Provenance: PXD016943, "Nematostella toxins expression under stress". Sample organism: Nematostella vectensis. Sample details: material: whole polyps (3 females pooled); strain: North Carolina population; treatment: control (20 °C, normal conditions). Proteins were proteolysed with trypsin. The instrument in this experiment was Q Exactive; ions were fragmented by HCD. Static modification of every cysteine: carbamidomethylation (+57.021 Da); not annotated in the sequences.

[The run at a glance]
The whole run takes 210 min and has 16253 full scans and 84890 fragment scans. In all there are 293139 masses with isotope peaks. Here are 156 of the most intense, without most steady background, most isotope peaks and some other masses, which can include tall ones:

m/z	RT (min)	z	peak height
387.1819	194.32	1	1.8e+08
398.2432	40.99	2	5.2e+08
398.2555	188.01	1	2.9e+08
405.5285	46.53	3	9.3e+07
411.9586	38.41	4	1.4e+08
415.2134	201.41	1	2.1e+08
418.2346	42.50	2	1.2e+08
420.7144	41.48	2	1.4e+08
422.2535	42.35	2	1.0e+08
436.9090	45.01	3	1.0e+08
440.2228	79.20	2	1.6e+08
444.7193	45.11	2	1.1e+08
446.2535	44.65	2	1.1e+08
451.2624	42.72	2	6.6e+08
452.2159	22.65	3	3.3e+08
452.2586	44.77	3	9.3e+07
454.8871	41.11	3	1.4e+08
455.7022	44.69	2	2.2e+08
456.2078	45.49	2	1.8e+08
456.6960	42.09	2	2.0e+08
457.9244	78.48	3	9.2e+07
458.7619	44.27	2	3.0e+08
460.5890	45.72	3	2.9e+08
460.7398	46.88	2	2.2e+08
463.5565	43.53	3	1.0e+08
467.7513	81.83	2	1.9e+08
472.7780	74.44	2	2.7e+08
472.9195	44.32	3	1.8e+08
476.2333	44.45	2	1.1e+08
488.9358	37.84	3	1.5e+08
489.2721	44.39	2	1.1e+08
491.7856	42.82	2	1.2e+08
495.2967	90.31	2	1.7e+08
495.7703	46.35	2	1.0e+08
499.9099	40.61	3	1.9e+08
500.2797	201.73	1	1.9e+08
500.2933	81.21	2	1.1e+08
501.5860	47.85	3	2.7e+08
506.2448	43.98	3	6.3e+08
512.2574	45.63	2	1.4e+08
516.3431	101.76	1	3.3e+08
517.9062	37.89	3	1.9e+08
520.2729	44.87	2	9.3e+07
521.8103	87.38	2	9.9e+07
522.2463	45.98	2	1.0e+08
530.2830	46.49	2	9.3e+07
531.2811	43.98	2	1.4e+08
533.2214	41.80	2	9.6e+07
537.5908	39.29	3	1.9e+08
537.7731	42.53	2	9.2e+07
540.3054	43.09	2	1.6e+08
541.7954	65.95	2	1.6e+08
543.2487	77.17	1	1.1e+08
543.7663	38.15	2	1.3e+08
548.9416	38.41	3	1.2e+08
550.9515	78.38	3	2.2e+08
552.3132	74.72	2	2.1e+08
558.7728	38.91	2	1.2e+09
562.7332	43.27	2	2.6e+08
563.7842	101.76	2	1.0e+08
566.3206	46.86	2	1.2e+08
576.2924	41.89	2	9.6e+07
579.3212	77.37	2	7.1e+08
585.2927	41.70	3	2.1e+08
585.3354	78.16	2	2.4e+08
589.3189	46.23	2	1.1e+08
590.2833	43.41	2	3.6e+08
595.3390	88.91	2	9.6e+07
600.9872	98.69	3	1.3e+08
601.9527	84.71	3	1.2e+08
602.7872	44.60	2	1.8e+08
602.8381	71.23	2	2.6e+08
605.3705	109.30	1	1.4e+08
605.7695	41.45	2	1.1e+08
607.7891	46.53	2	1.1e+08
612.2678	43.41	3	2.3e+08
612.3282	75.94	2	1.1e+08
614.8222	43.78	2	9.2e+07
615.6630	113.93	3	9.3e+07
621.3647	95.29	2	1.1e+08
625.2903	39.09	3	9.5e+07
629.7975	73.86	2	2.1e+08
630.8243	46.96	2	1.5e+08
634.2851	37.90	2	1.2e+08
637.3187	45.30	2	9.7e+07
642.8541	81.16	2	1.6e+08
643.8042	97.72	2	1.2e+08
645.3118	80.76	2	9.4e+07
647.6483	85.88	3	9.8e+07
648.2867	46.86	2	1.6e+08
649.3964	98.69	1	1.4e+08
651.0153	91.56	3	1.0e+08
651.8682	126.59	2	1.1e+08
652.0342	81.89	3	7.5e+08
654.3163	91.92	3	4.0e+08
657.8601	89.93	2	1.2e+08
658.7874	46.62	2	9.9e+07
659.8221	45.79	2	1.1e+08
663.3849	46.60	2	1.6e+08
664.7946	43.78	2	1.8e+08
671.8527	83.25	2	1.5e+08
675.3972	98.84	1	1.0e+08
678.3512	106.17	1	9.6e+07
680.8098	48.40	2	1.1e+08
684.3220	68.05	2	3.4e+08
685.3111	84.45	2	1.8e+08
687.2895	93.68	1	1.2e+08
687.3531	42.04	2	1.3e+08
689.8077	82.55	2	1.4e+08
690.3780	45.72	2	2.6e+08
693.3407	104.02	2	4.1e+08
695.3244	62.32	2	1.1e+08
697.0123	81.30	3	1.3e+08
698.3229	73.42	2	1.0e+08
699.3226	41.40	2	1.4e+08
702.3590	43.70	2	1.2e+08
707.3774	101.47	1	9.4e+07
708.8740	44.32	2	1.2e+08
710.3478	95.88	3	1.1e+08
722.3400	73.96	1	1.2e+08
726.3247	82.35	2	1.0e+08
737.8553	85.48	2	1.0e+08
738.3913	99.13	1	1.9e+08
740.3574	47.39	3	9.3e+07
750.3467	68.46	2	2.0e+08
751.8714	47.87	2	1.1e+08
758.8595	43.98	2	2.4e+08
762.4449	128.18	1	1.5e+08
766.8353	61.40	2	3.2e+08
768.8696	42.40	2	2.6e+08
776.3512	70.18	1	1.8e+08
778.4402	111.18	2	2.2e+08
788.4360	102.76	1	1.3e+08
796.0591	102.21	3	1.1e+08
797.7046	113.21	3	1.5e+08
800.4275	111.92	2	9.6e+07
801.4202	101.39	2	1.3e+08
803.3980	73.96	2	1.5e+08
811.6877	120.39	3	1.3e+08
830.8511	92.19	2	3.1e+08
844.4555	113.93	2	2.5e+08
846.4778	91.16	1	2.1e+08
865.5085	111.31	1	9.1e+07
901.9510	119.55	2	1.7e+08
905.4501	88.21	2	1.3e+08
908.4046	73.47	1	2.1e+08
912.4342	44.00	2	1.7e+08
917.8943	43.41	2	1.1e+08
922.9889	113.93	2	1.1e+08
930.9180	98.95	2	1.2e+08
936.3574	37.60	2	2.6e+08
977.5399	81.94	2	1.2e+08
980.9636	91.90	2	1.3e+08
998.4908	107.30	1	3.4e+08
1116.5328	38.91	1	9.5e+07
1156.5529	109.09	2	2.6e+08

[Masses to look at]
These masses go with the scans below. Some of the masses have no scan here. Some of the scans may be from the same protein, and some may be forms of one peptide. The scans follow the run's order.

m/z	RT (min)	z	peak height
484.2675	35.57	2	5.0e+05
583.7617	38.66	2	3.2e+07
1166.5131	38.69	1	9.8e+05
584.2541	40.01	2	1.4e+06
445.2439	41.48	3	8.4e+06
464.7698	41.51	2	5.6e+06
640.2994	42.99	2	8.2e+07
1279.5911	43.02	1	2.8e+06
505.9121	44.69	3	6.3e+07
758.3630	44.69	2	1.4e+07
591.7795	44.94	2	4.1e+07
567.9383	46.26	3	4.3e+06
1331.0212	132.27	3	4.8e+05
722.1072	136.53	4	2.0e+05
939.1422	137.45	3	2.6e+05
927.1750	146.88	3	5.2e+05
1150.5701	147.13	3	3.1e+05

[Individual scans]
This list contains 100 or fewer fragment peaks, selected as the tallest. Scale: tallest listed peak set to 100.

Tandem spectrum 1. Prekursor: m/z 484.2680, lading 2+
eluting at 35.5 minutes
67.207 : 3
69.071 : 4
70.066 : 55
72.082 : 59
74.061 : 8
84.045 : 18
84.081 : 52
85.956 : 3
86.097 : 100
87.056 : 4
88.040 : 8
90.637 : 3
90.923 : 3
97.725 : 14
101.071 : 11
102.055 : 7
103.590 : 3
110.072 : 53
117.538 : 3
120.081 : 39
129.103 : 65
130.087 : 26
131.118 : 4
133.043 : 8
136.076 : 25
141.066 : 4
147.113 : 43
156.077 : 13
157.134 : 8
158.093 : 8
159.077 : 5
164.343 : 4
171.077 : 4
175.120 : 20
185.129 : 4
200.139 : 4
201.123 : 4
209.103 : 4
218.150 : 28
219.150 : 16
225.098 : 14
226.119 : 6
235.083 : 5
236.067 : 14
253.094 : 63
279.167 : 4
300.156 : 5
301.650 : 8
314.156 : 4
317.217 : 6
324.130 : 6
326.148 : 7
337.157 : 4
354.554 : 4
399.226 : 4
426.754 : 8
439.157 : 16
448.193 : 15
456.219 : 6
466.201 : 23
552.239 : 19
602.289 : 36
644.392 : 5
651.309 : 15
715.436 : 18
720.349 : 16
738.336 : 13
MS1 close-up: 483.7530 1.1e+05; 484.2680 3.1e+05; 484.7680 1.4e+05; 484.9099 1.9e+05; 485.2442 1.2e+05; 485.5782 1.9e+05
What each peak is: 72.082 [imm V], 84.081 [imm K-NH3], 86.097 [imm L/I], 88.040 [a1], 110.072 [imm H], 129.103 [y1-H2O], 130.087 [y1-NH3], 147.113 [y1], 200.139 [y2-H2O], 201.123 [y2-NH3], 209.103 [internal HA], 218.150 [y2], 225.098 [a2], 235.083 [b2-H2O], 253.094 [b2], 300.156 [internal ADI], 317.217 [y3], 324.130 [b3], 399.226 [internal ADIV], 426.754 [y8²⁺], 439.157 [b4], 552.239 [b5], 644.392 [y6], 651.309 [b6], 715.436 [y7]
ID: DHADIVVAK
Est. probability: 99%
From: Protein disulfide-isomerase (NEMVEDRAFT_v1g118540, A7SHH5)

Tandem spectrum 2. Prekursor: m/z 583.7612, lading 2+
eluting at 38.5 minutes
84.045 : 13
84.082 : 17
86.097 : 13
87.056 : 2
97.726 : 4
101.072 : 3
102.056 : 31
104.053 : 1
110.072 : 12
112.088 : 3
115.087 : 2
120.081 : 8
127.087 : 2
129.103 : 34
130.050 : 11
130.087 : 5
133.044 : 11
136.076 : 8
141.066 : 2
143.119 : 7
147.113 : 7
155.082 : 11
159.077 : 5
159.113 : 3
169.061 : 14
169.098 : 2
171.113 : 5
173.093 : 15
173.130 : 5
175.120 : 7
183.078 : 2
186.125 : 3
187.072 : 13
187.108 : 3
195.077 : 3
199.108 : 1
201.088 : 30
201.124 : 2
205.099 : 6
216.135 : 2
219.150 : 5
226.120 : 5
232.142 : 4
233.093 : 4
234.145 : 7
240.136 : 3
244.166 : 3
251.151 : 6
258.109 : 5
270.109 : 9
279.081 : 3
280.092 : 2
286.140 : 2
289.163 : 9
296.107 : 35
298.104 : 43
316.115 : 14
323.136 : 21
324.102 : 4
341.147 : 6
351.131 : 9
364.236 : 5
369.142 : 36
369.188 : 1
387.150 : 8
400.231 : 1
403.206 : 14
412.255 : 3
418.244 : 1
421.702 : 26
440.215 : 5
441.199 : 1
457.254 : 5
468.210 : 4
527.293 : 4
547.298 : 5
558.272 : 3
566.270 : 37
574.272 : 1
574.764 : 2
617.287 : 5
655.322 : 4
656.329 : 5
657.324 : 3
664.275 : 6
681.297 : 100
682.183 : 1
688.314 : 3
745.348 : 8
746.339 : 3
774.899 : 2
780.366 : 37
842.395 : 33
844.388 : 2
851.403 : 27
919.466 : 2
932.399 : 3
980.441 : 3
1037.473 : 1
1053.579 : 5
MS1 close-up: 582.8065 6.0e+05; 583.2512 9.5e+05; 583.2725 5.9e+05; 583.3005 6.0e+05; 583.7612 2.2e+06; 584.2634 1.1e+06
What each peak is: 84.045 [imm E-H2O], 87.056 [imm N], 102.056 [a1], 112.088 [imm R-NH3], 136.076 [imm Y], 143.119 [internal AV-CO], 159.077 [a2], 169.061 [b2-H2O], 171.113 [internal AV], 173.093 [internal EA-CO], 175.120 [y1], 183.078 [internal EA-H2O], 187.072 [b2], 201.088 [internal EA], 232.142 [y2], 258.109 [internal GEA], 286.140 [internal AVD], 289.163 [y3], 298.104 [b3-H2O], 316.115 [b3], 369.142 [b4-H2O], 387.150 [b4], 403.206 [y4], 468.210 [b5-H2O], 566.270 [y5], 664.275 [y6-NH3], 681.297 [y6], 780.366 [y7], 851.403 [y8], 980.441 [y9], 1037.473 [y10]
ID: EGEAVDYNGGR
Est. probability: 99%
From: Protein disulfide-isomerase (NEMVEDRAFT_v1g118540, A7SHH5)

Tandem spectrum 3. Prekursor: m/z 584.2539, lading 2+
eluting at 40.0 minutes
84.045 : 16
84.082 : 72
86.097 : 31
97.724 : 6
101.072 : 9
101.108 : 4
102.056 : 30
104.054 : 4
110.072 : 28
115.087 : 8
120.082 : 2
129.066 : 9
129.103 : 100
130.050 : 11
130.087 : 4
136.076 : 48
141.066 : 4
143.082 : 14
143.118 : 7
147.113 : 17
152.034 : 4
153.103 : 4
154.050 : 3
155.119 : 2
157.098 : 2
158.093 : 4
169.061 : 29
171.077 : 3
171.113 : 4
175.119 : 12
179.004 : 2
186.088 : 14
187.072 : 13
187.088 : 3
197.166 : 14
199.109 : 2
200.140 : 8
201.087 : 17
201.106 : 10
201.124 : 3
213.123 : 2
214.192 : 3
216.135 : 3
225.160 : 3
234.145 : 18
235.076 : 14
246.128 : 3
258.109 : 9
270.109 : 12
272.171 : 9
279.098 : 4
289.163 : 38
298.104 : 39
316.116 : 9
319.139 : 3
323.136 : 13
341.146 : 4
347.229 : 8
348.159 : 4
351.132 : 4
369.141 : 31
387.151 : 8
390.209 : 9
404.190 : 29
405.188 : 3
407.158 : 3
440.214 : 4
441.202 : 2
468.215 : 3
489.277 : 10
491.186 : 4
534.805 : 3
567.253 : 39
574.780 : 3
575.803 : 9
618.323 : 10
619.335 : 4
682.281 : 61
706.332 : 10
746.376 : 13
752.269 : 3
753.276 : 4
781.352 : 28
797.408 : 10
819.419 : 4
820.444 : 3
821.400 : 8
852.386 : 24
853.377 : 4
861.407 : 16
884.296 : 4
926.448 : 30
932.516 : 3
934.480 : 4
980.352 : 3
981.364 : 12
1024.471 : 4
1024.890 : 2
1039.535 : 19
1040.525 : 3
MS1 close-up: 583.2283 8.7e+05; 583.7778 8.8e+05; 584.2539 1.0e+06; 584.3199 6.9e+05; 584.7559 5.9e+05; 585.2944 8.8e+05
Relative to scan 2, the neutral mass is about 0.99 Da heavier. Recurring here: scan 2's b2, b3, b4, y1 and y3. Moved by the same mass: scan 2's y4 to 404.190, y5 to 567.253, y6 to 682.281, y7 to 781.352, y8 to 852.386.
What each peak is: 84.045 [imm E-H2O], 102.056 [a1], 136.076 [imm Y], 158.093 [y1-NH3], 169.061 [b2-H2O], 175.119 [y1], 187.072 [b2], 258.109 [internal GEA], 289.163 [y3], 298.104 [b3-H2O], 316.116 [b3], 369.141 [b4-H2O], 387.151 [b4], 404.190 [y4], 468.215 [b5-H2O], 567.253 [y5], 682.281 [y6], 781.352 [y7], 852.386 [y8]
ID: EGEAVDYN[+0.9840]GGR
Est. probability: 99%
From: Protein disulfide-isomerase (NEMVEDRAFT_v1g118540, A7SHH5)

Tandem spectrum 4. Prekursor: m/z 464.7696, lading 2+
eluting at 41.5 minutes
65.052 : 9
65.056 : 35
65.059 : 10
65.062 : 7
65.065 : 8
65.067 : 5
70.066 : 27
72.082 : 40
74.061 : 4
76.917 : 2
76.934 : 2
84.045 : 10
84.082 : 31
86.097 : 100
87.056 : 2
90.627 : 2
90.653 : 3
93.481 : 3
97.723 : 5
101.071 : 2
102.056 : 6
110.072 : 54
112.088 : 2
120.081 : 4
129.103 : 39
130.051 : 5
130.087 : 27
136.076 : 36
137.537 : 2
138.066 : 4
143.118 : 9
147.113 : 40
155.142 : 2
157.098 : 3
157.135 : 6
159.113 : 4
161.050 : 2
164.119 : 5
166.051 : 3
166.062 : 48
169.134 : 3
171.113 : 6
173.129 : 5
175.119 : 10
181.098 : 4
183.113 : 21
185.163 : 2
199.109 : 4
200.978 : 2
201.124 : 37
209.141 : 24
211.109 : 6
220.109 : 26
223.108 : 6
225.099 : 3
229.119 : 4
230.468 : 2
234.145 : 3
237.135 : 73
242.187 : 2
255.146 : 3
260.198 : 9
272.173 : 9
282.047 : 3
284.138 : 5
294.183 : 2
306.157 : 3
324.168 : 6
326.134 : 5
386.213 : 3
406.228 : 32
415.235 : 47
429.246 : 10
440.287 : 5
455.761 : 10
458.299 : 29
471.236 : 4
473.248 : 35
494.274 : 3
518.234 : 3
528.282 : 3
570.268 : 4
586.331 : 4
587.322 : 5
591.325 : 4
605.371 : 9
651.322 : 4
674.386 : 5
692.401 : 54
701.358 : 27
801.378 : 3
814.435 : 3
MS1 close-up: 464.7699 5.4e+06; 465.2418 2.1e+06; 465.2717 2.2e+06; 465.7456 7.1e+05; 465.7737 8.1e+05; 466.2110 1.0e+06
What each peak is: 70.066 [imm P], 72.082 [imm V], 74.061 [imm T], 84.082 [imm K-NH3], 86.097 [imm L/I], 110.072 [imm H], 120.081 [imm F], 129.103 [y1-H2O], 130.087 [y1-NH3], 147.113 [y1], 171.113 [internal PT-CO], 181.098 [internal PT-H2O], 199.109 [internal PT], 209.141 [a2], 225.099 [internal HS], 237.135 [b2], 242.187 [y2-H2O], 260.198 [y2], 294.183 [y5-H2O²⁺], 306.157 [b3-H2O], 324.168 [b3], 406.228 [y7-H2O²⁺], 415.235 [y7²⁺], 440.287 [y4-H2O], 455.761 [p-H2O²⁺], 458.299 [y4], 471.236 [b4], 605.371 [y5], 651.322 [b6-H2O], 674.386 [y6-H2O], 692.401 [y6]
ID: VHSFPTIK
Est. probability: 99%
From: Protein disulfide-isomerase (NEMVEDRAFT_v1g118540, A7SHH5)

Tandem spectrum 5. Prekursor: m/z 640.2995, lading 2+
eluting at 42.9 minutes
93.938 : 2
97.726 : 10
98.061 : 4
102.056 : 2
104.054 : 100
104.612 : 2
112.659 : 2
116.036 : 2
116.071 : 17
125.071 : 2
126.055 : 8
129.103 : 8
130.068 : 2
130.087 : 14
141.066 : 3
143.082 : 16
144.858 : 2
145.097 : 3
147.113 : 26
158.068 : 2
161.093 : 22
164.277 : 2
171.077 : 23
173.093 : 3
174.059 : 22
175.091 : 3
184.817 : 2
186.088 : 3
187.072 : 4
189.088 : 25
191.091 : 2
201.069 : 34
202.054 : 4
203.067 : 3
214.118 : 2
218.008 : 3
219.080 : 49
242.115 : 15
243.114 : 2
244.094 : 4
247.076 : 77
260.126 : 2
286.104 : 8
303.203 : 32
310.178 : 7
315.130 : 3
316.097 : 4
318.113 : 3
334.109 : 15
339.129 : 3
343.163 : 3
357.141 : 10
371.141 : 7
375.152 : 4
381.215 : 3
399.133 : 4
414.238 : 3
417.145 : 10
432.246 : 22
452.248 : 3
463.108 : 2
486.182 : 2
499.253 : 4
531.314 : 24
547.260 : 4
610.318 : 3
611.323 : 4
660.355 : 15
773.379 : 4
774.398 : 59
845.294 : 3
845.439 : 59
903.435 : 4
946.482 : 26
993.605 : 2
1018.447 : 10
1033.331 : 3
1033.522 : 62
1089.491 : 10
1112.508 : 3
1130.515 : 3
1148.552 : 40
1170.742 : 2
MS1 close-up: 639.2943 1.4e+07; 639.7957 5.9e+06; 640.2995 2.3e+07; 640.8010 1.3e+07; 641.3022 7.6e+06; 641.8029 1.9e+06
What each peak is: 102.056 [imm E], 104.054 [imm M], 129.103 [y1-H2O], 130.087 [y1-NH3], 145.097 [internal TA-CO], 147.113 [y1], 161.093 [internal ST-CO], 171.077 [internal ST-H2O], 173.093 [internal TA], 186.088 [internal AN], 187.072 [internal EG], 189.088 [internal ST], 203.067 [internal DS], 219.080 [a2], 242.115 [internal STA-H2O], 244.094 [internal NE], 247.076 [b2], 260.126 [internal STA], 303.203 [y3], 315.130 [internal ANE], 316.097 [b3-H2O], 334.109 [b3], 343.163 [internal NEV], 375.152 [internal DSTA], 414.238 [y4-H2O], 417.145 [b4-H2O], 432.246 [y4], 531.314 [y5], 660.355 [y6], 774.398 [y7], 845.439 [y8], 946.482 [y9], 1033.522 [y10], 1130.515 [y11-H2O], 1148.552 [y11]
ID: MDSTANEVEGVK
Est. probability: 99%
From: Protein disulfide-isomerase (NEMVEDRAFT_v1g118540, A7SHH5)

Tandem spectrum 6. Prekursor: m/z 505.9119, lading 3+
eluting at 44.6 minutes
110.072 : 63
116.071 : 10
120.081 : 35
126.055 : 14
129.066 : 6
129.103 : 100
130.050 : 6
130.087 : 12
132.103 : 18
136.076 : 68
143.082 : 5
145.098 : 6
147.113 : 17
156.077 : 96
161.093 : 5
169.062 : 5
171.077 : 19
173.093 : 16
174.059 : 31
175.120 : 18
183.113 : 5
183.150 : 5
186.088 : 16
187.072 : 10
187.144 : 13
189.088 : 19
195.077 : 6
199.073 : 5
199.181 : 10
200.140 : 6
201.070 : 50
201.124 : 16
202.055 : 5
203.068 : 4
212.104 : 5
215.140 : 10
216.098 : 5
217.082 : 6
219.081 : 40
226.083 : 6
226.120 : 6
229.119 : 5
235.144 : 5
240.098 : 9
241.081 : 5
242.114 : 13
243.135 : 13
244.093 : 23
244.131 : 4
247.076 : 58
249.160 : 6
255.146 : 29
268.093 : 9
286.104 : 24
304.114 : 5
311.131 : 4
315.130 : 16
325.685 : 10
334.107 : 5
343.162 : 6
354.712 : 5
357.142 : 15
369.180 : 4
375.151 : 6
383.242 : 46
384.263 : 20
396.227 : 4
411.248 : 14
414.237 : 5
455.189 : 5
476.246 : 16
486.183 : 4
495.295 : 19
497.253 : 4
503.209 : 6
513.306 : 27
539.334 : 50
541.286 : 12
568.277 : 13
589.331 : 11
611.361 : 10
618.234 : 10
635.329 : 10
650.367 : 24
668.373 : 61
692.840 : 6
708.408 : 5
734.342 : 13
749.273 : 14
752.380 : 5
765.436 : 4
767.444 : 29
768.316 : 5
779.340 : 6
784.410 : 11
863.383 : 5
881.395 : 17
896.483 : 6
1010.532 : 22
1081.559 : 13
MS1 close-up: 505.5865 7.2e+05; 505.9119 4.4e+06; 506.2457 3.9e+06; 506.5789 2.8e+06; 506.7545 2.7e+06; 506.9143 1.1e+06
Against scan 5, this peptide measures about 236.13 Da heavier. Recurring here: scan 5's b2 and b3. Shifted by that mass: scan 5's y1 to 383.242 (y3 here), y3 to 539.334 (y5 here), y4 to 668.373 (y6 here), y5 to 767.444 (y7 here), y6 to 896.483 (y8 here).
What each peak is: 110.072 [imm H], 156.077 [y1], 219.081 [a2], 247.076 [b2], 255.146 [y2], 286.104 [internal DST-H2O], 304.114 [internal DST], 315.130 [internal ANE], 325.685 [y6-H2O²⁺], 334.107 [b3], 343.162 [internal NEV], 375.151 [internal DSTA], 383.242 [y3], 384.263 [internal GVKV], 414.237 [internal EGVK], 497.253 [y9-NH3²⁺], 539.334 [y5], 541.286 [y10²⁺], 635.329 [y12²⁺], 650.367 [y6-H2O], 668.373 [y6], 692.840 [y13²⁺], 749.273 [b7], 767.444 [y7], 896.483 [y8], 1010.532 [y9], 1081.559 [y10]
ID: MDSTANEVEGVKVH
Est. probability: 99%
From: Protein disulfide-isomerase (NEMVEDRAFT_v1g118540, A7SHH5)

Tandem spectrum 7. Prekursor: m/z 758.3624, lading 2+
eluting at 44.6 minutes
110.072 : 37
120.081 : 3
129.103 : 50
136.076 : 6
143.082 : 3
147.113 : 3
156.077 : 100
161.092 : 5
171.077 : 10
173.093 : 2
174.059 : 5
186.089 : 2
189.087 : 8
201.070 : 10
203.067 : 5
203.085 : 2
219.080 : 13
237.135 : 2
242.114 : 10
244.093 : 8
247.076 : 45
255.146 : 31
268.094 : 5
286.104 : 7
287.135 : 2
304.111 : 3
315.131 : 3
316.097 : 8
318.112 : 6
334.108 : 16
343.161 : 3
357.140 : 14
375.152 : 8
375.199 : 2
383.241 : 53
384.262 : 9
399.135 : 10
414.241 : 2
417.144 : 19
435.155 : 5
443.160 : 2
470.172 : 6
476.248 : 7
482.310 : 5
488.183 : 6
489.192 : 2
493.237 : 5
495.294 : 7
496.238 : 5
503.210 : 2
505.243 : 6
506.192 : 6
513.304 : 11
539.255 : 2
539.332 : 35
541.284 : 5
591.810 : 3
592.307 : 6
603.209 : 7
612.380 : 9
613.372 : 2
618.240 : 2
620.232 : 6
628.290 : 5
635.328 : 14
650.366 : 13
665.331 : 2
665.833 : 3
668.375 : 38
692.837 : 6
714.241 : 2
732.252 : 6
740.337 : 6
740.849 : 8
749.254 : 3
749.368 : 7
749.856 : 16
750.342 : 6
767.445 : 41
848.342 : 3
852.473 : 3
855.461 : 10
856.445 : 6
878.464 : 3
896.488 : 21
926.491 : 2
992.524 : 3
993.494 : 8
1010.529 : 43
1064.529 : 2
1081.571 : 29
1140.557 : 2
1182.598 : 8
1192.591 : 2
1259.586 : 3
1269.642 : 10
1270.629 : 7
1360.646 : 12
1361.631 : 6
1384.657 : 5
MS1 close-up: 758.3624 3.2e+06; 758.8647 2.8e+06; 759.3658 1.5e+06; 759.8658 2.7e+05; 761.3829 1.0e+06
Same neutral mass as scan 6, at another charge and at about the same time. Shared peaks include scan 6's y6, y7, y8, y9, y10, y10²⁺, y12²⁺ and y13²⁺.
What each peak is: 110.072 [imm H], 156.077 [y1], 161.092 [internal ST-CO], 171.077 [internal ST-H2O], 173.093 [internal TA], 186.089 [internal AN], 189.087 [internal ST], 203.067 [internal DS], 219.080 [a2], 237.135 [y2-H2O], 244.093 [internal NE], 247.076 [b2], 255.146 [y2], 287.135 [internal TAN], 315.131 [internal ANE], 316.097 [b3-H2O], 334.108 [b3], 343.161 [internal NEV], 375.152 [internal DSTA], 383.241 [y3], 384.262 [internal GVKV], 417.144 [b4-H2O], 435.155 [b4], 482.310 [y4], 488.183 [b5-H2O], 506.192 [b5], 539.332 [y5], 541.284 [y10²⁺], 591.810 [y11²⁺], 603.209 [b6-NH3], 620.232 [b6], 635.328 [y12²⁺], 650.366 [y6-H2O], 668.375 [y6], 692.837 [y13²⁺], 732.252 [b7-NH3], 767.445 [y7], 848.342 [b8], 896.488 [y8], 992.524 [y9-H2O], 993.494 [y9-NH3], 1010.529 [y9], 1081.571 [y10], 1269.642 [y12], 1360.646 [b13]
ID: MDSTANEVEGVKVH
Est. probability: 99%
From: Protein disulfide-isomerase (NEMVEDRAFT_v1g118540, A7SHH5)

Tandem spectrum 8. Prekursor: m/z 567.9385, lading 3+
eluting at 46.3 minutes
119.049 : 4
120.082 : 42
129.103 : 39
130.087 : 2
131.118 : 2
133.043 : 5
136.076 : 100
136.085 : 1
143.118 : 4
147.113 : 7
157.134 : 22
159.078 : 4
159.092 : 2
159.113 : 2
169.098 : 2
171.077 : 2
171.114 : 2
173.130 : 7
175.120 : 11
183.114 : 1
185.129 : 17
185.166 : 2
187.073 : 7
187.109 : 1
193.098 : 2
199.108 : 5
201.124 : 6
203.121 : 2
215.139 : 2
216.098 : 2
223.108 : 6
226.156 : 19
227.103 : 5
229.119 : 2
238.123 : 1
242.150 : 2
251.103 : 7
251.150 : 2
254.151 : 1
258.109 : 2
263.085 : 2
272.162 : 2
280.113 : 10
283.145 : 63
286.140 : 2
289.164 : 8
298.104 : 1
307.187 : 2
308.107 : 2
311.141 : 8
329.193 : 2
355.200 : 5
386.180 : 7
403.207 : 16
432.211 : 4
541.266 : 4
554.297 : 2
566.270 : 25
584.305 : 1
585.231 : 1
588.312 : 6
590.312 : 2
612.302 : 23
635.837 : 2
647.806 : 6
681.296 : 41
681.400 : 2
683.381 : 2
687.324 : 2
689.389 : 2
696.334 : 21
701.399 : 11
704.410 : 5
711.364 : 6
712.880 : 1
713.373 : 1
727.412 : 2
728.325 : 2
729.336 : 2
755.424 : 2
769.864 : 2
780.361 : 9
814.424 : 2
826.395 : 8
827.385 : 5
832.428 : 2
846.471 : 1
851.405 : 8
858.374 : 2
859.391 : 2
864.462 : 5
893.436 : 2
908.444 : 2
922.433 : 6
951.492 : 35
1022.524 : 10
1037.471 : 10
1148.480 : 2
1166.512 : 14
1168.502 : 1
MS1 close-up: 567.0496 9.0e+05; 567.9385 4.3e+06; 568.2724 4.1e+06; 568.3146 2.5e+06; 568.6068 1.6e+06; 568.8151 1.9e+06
Relative to scan 2, this peptide measures about 535.29 Da heavier. The peaks in common include scan 2's y1, y3, y4, y5, y6, y7 and y10. Shifted by that mass: that scan's b3 to 851.405 (b7 here), b4 to 922.433 (b8 here).
What each peak is: 120.082 [imm F], 136.076 [imm Y], 143.118 [internal AV-CO], 159.078 [internal EG-CO], 171.114 [internal AV], 175.120 [y1], 187.073 [internal EG], 226.156 [internal PK], 258.109 [internal GEA], 283.145 [a2], 286.140 [internal AVD], 289.164 [y3], 311.141 [b2], 355.200 [internal PKE], 386.180 [y4-NH3], 403.207 [y4], 541.266 [internal PKEGE], 566.270 [y5], 612.302 [internal PKEGEA], 647.806 [y12²⁺], 681.296 [y6], 687.324 [y13-H2O²⁺], 696.334 [y13²⁺], 769.864 [y14²⁺], 780.361 [y7], 851.405 [b7], 922.433 [b8], 1037.471 [y10], 1166.512 [y11]
ID: YFPKEGEAVDYNGGR
Est. probability: 99%
From: Protein disulfide-isomerase (NEMVEDRAFT_v1g118540, A7SHH5)

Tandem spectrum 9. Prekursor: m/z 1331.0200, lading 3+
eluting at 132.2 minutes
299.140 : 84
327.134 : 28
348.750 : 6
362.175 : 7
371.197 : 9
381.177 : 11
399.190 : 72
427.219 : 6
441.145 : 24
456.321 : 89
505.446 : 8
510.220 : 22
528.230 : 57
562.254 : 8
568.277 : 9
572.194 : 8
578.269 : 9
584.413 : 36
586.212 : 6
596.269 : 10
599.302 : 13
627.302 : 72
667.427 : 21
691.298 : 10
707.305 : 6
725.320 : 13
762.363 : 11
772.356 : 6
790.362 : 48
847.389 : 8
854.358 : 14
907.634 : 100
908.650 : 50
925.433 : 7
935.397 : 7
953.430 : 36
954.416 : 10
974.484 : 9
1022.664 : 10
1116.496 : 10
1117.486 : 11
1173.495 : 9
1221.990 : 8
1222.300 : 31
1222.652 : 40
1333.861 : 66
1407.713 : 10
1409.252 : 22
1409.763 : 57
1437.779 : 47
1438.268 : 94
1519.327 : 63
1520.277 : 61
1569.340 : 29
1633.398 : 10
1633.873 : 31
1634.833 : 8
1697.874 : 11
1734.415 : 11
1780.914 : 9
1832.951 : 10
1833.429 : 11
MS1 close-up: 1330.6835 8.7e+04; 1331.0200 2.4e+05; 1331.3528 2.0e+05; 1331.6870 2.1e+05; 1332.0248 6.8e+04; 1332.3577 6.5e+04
What each peak is: 299.140 [a2], 327.134 [b2], 362.175 [internal YPT], 399.190 [internal PTAE], 427.219 [internal PLTD], 456.321 [y4], 528.230 [internal PTAEE], 568.277 [a5], 578.269 [b5-H2O], 584.413 [y5], 596.269 [b5], 627.302 [internal PTAEEV], 667.427 [y12²⁺], 707.305 [b6-H2O], 725.320 [b6], 854.358 [b7], 907.634 [y8], 925.433 [a8], 935.397 [b8-H2O], 953.430 [b8], 1022.664 [y9], 1116.496 [b9], 1173.495 [b10], 1333.861 [y12], 1409.252 [y25²⁺], 1409.763 [y25²⁺+i], 1437.779 [y26²⁺], 1519.327 [y27²⁺], 1697.874 [y30²⁺]
ID: YYPTAEEVYGPDVETLVQEEDTQPLTDPIIKPVLK picked at isotope +1
Est. probability: 75%
Other candidates: YYPTAEEVYGPDVETLVQEEDTQ[+0.9840]PLTDPIIKPVLK, probability 5%; YYPTAEEVYGPDVETLVQ[+0.9840]EEDTQPLTDPIIKPVLK, probability 5%
A deamidated peptide is hard to tell from a heavier isotope of the unmodified one.
From: 116 kDa U5 small nuclear ribonucleoprotein component (NEMVEDRAFT_v1g189775, A7SGZ8)

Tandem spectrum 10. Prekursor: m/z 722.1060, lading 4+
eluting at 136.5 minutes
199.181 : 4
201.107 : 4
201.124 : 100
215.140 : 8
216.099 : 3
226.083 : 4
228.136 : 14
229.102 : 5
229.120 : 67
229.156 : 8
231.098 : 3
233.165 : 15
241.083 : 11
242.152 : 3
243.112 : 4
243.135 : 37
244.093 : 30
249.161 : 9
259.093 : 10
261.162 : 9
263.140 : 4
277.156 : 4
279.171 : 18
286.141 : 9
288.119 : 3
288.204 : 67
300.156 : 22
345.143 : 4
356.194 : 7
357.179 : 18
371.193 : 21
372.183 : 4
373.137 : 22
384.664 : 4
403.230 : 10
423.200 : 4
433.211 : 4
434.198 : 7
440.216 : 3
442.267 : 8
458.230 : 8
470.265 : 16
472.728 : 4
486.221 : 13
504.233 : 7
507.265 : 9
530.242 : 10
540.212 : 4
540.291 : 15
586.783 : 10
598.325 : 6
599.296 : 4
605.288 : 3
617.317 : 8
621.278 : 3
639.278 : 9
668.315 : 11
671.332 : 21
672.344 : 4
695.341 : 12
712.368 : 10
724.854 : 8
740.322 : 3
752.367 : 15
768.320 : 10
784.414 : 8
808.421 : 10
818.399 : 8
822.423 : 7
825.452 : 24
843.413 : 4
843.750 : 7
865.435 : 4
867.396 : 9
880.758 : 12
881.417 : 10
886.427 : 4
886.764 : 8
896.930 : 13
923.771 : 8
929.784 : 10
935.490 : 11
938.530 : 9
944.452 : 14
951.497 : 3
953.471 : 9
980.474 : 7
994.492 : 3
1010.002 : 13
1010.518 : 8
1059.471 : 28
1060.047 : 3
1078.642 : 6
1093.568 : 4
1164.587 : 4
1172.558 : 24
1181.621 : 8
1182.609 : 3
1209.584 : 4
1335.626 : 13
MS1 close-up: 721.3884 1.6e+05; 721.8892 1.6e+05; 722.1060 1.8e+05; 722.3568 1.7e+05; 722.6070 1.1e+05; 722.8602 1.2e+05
What each peak is: 201.124 [a2], 215.140 [internal EL-CO], 216.099 [internal GTG], 229.120 [b2], 231.098 [internal EE-CO], 241.083 [internal EE-H2O], 243.135 [internal EL], 249.161 [internal LY-CO], 259.093 [internal EE], 277.156 [internal LY], 288.119 [internal TGE], 288.204 [y2], 300.156 [internal GEL], 345.143 [internal GTGE], 384.664 [b7²⁺], 403.230 [y3], 423.200 [internal GEHV], 434.198 [b8²⁺], 472.728 [y7²⁺], 530.242 [y8²⁺], 540.291 [y4], 586.783 [y9²⁺], 617.317 [b12-H2O²⁺], 668.315 [y10²⁺], 671.332 [y5], 724.854 [y11²⁺], 740.322 [a7], 768.320 [b7], 784.414 [y6], 843.413 [y22³⁺], 843.750 [y22³⁺+i], 867.396 [b8], 886.427 [y23³⁺], 886.764 [y23³⁺+i], 896.930 [y15²⁺], 944.452 [y7], 953.471 [y16²⁺], 980.474 [b9], 1010.002 [y17²⁺], 1059.471 [y8], 1093.568 [b10], 1172.558 [y9], 1335.626 [y10]
ID: VEESGEHVILGTGELYLDCIMHDLR
Est. probability: 99%
From: 116 kDa U5 small nuclear ribonucleoprotein component (NEMVEDRAFT_v1g189775, A7SGZ8)

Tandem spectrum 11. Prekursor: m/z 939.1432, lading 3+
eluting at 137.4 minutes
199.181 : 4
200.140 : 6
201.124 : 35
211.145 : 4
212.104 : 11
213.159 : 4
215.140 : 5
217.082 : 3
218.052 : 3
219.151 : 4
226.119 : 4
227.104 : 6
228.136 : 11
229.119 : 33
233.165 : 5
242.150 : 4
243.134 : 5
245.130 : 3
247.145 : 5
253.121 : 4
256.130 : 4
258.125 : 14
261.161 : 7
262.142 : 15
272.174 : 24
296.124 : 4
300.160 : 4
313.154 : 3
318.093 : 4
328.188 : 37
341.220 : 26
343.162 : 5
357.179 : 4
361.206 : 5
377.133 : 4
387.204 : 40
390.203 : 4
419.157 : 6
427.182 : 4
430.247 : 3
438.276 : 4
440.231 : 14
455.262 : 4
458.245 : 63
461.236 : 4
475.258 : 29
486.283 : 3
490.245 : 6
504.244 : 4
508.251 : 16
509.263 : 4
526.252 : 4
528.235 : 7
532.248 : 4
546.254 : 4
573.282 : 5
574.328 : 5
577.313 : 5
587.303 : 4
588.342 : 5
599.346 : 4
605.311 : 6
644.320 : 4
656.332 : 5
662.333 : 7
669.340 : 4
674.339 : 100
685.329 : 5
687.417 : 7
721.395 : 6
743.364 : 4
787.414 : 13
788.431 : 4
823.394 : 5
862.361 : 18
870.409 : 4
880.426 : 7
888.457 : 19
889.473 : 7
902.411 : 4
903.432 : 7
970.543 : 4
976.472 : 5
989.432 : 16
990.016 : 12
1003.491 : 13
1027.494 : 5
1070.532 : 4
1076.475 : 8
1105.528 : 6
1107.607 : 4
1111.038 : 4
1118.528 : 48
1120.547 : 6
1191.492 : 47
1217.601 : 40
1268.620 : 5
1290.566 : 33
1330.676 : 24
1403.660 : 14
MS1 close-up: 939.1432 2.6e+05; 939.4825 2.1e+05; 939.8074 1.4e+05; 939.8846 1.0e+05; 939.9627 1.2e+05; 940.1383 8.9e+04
What each peak is: 200.140 [internal NI-CO], 201.124 [b2], 211.145 [internal LP], 212.104 [internal PN], 213.159 [internal LV], 215.140 [internal TL], 217.082 [internal DT], 227.104 [internal PE], 228.136 [internal NI], 229.119 [internal EV], 256.130 [internal TGP], 258.125 [internal WA], 262.142 [y2], 328.188 [internal LVD], 341.220 [internal NIL], 361.206 [y3], 387.204 [b3], 430.247 [a4], 438.276 [internal PNIL], 440.231 [b4-H2O], 458.245 [b4], 490.245 [y4], 528.235 [internal PSEVD], 577.313 [a5], 587.303 [b5-H2O], 605.311 [b5], 644.320 [b6-H2O], 656.332 [y6-H2O], 662.333 [b6], 674.339 [y6], 787.414 [y7], 870.409 [b8-H2O], 888.457 [y8], 1003.491 [y9], 1105.528 [y21²⁺], 1118.528 [y10], 1217.601 [y11], 1330.676 [y12]
ID: SIWAFGPENTGPNILVDDTLPSEVDK picked at isotope +1
Est. probability: 90%
From: 116 kDa U5 small nuclear ribonucleoprotein component (NEMVEDRAFT_v1g189775, A7SGZ8)

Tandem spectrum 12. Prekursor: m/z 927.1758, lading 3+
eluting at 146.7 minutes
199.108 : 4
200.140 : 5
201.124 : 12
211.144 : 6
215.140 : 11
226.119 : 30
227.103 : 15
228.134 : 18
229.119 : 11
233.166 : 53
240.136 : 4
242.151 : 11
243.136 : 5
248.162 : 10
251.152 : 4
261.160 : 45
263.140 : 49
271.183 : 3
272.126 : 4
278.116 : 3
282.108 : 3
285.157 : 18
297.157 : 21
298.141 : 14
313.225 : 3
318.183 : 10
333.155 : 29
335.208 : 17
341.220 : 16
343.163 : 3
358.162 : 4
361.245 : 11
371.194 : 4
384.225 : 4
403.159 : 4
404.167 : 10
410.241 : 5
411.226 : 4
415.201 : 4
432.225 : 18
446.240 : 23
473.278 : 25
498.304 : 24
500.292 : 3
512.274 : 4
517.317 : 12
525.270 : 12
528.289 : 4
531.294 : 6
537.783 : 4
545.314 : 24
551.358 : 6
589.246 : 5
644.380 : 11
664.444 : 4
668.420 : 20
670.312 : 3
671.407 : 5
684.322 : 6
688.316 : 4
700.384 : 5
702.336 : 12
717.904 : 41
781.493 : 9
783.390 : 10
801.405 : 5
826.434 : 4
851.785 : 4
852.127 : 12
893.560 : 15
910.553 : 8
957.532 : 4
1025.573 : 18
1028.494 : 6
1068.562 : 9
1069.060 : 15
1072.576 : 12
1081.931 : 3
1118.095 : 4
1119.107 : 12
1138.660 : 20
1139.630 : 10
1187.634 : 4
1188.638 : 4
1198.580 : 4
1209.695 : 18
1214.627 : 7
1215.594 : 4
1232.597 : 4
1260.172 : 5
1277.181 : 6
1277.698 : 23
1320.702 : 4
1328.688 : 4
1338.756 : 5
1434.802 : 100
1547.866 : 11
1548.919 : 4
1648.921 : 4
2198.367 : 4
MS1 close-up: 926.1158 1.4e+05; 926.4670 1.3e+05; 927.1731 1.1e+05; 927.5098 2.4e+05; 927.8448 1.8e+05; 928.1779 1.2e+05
What each peak is: 200.140 [internal QV-CO], 201.124 [internal LD-CO], 211.144 [internal LP], 215.140 [internal TL], 226.119 [internal PQ], 228.134 [internal QV], 229.119 [internal LD], 233.166 [a2], 243.136 [internal EL], 248.162 [y2], 251.152 [internal IH], 261.160 [b2], 272.126 [internal VGD], 285.157 [internal GQV], 297.157 [internal PQA], 318.183 [b3], 333.155 [internal FGQ], 358.162 [internal LDE], 361.245 [y3], 371.194 [internal VVGD], 384.225 [internal GQVV], 410.241 [internal LPQA], 432.225 [internal FGQV], 446.240 [b4], 498.304 [y4], 517.317 [a5], 525.270 [internal PQALD], 528.289 [b5-NH3], 545.314 [b5], 644.380 [b6], 668.420 [y6], 717.904 [y13²⁺], 781.493 [y7], 910.553 [y8], 1025.573 [y9], 1068.562 [y20²⁺], 1069.060 [y20²⁺+i], 1118.095 [y21²⁺], 1138.660 [y10], 1209.695 [y11], 1214.627 [b12-H2O], 1215.594 [b12-NH3], 1232.597 [b12], 1260.172 [y24²⁺], 1320.702 [y12-NH3], 1328.688 [b13-NH3], 1434.802 [y13], 1547.866 [y14], 1648.921 [y15]
ID: IFGQVVGDVDTTLPQALDELGIHLTK
Est. probability: 99%
From: 116 kDa U5 small nuclear ribonucleoprotein component (NEMVEDRAFT_v1g189775, A7SGZ8)

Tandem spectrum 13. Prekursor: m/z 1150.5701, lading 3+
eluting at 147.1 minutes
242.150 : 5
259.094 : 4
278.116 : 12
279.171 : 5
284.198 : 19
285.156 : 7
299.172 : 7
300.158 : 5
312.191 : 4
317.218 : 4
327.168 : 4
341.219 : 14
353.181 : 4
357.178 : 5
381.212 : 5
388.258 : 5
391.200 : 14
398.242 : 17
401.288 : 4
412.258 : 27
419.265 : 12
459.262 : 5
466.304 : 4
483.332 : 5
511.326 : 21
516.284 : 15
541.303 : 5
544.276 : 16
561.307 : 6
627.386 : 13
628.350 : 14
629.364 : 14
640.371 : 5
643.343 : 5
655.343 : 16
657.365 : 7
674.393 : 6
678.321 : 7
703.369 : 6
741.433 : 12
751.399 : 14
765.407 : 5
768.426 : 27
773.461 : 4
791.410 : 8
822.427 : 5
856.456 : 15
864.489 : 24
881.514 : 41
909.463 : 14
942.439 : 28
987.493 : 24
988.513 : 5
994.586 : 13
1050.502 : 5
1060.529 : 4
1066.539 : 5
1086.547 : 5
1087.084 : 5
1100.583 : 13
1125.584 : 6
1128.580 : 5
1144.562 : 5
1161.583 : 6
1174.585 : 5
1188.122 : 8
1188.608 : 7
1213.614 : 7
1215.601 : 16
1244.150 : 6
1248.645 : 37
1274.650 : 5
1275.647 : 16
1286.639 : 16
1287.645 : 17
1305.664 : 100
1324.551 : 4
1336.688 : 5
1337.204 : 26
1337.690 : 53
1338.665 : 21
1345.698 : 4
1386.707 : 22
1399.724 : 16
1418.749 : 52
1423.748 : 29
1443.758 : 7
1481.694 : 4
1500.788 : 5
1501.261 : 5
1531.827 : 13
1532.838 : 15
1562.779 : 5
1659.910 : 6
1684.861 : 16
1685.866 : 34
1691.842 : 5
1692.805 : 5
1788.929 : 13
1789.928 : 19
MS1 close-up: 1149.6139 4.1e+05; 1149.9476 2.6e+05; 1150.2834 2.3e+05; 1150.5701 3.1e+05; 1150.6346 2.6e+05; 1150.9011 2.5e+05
What each peak is: 401.288 [y3], 627.386 [y5], 741.433 [y6], 856.456 [y7], 942.439 [b8], 987.493 [y8], 1100.583 [y9], 1144.562 [p-NH3³⁺], 1215.601 [y10], 1286.639 [y11], 1287.645 [y11+i], 1399.724 [y12], 1562.779 [y13], 1691.842 [y14]
ID: FSHAEQELPLTNYNIEYLADLMDNPELIR picked at isotope +1
Est. probability: 60%
Other candidates: FSHAEQELPLTN[+0.9840]YNIEYLADLMDNPELIR, probability 15%; FSHAEQELPLTNYN[+0.9840]IEYLADLMDNPELIR, probability 10%
A deamidated peptide is hard to tell from a heavier isotope of the unmodified one.
From: 116 kDa U5 small nuclear ribonucleoprotein component (NEMVEDRAFT_v1g189775, A7SGZ8)

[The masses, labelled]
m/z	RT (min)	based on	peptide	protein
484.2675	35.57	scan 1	DHADIVVAK	Protein disulfide-isomerase (A7SHH5)
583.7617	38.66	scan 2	EGEAVDYNGGR	Protein disulfide-isomerase (A7SHH5)
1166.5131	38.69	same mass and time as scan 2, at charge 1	EGEAVDYNGGR	Protein disulfide-isomerase (A7SHH5)
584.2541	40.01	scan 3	EGEAVDYN[+0.9840]GGR	Protein disulfide-isomerase (A7SHH5)
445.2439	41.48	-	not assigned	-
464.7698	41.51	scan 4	VHSFPTIK	Protein disulfide-isomerase (A7SHH5)
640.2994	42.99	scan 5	MDSTANEVEGVK	Protein disulfide-isomerase (A7SHH5)
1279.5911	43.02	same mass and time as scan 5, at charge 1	MDSTANEVEGVK	Protein disulfide-isomerase (A7SHH5)
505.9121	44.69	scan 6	MDSTANEVEGVKVH	Protein disulfide-isomerase (A7SHH5)
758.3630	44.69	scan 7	MDSTANEVEGVKVH	Protein disulfide-isomerase (A7SHH5)
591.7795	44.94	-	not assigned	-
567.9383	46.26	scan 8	YFPKEGEAVDYNGGR	Protein disulfide-isomerase (A7SHH5)
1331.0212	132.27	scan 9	YYPTAEEVYGPDVETLVQEEDTQPLTDPIIKPVLK picked at isotope +1 (uncertain)	116 kDa U5 small nuclear ribonucleoprotein component (A7SGZ8)
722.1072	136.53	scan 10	VEESGEHVILGTGELYLDCIMHDLR	116 kDa U5 small nuclear ribonucleoprotein component (A7SGZ8)
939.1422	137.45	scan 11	SIWAFGPENTGPNILVDDTLPSEVDK picked at isotope +1	116 kDa U5 small nuclear ribonucleoprotein component (A7SGZ8)
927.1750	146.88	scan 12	IFGQVVGDVDTTLPQALDELGIHLTK	116 kDa U5 small nuclear ribonucleoprotein component (A7SGZ8)
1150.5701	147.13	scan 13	FSHAEQELPLTNYNIEYLADLMDNPELIR picked at isotope +1 (uncertain)	116 kDa U5 small nuclear ribonucleoprotein component (A7SGZ8)

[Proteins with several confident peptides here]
- Scans 1, 2, 3, 4, 5, 6, 7 and 8: 6 peptides of Protein disulfide-isomerase (NEMVEDRAFT_v1g118540, A7SHH5). These scans cover residues 413-456 of its 481 residues.
- Scans 9, 10, 11, 12 and 13: 5 peptides of 116 kDa U5 small nuclear ribonucleoprotein component (NEMVEDRAFT_v1g189775, A7SGZ8). These scans cover residues 66-100, 103-131, 383-408, 624-648 and 734-759 of its 975 residues.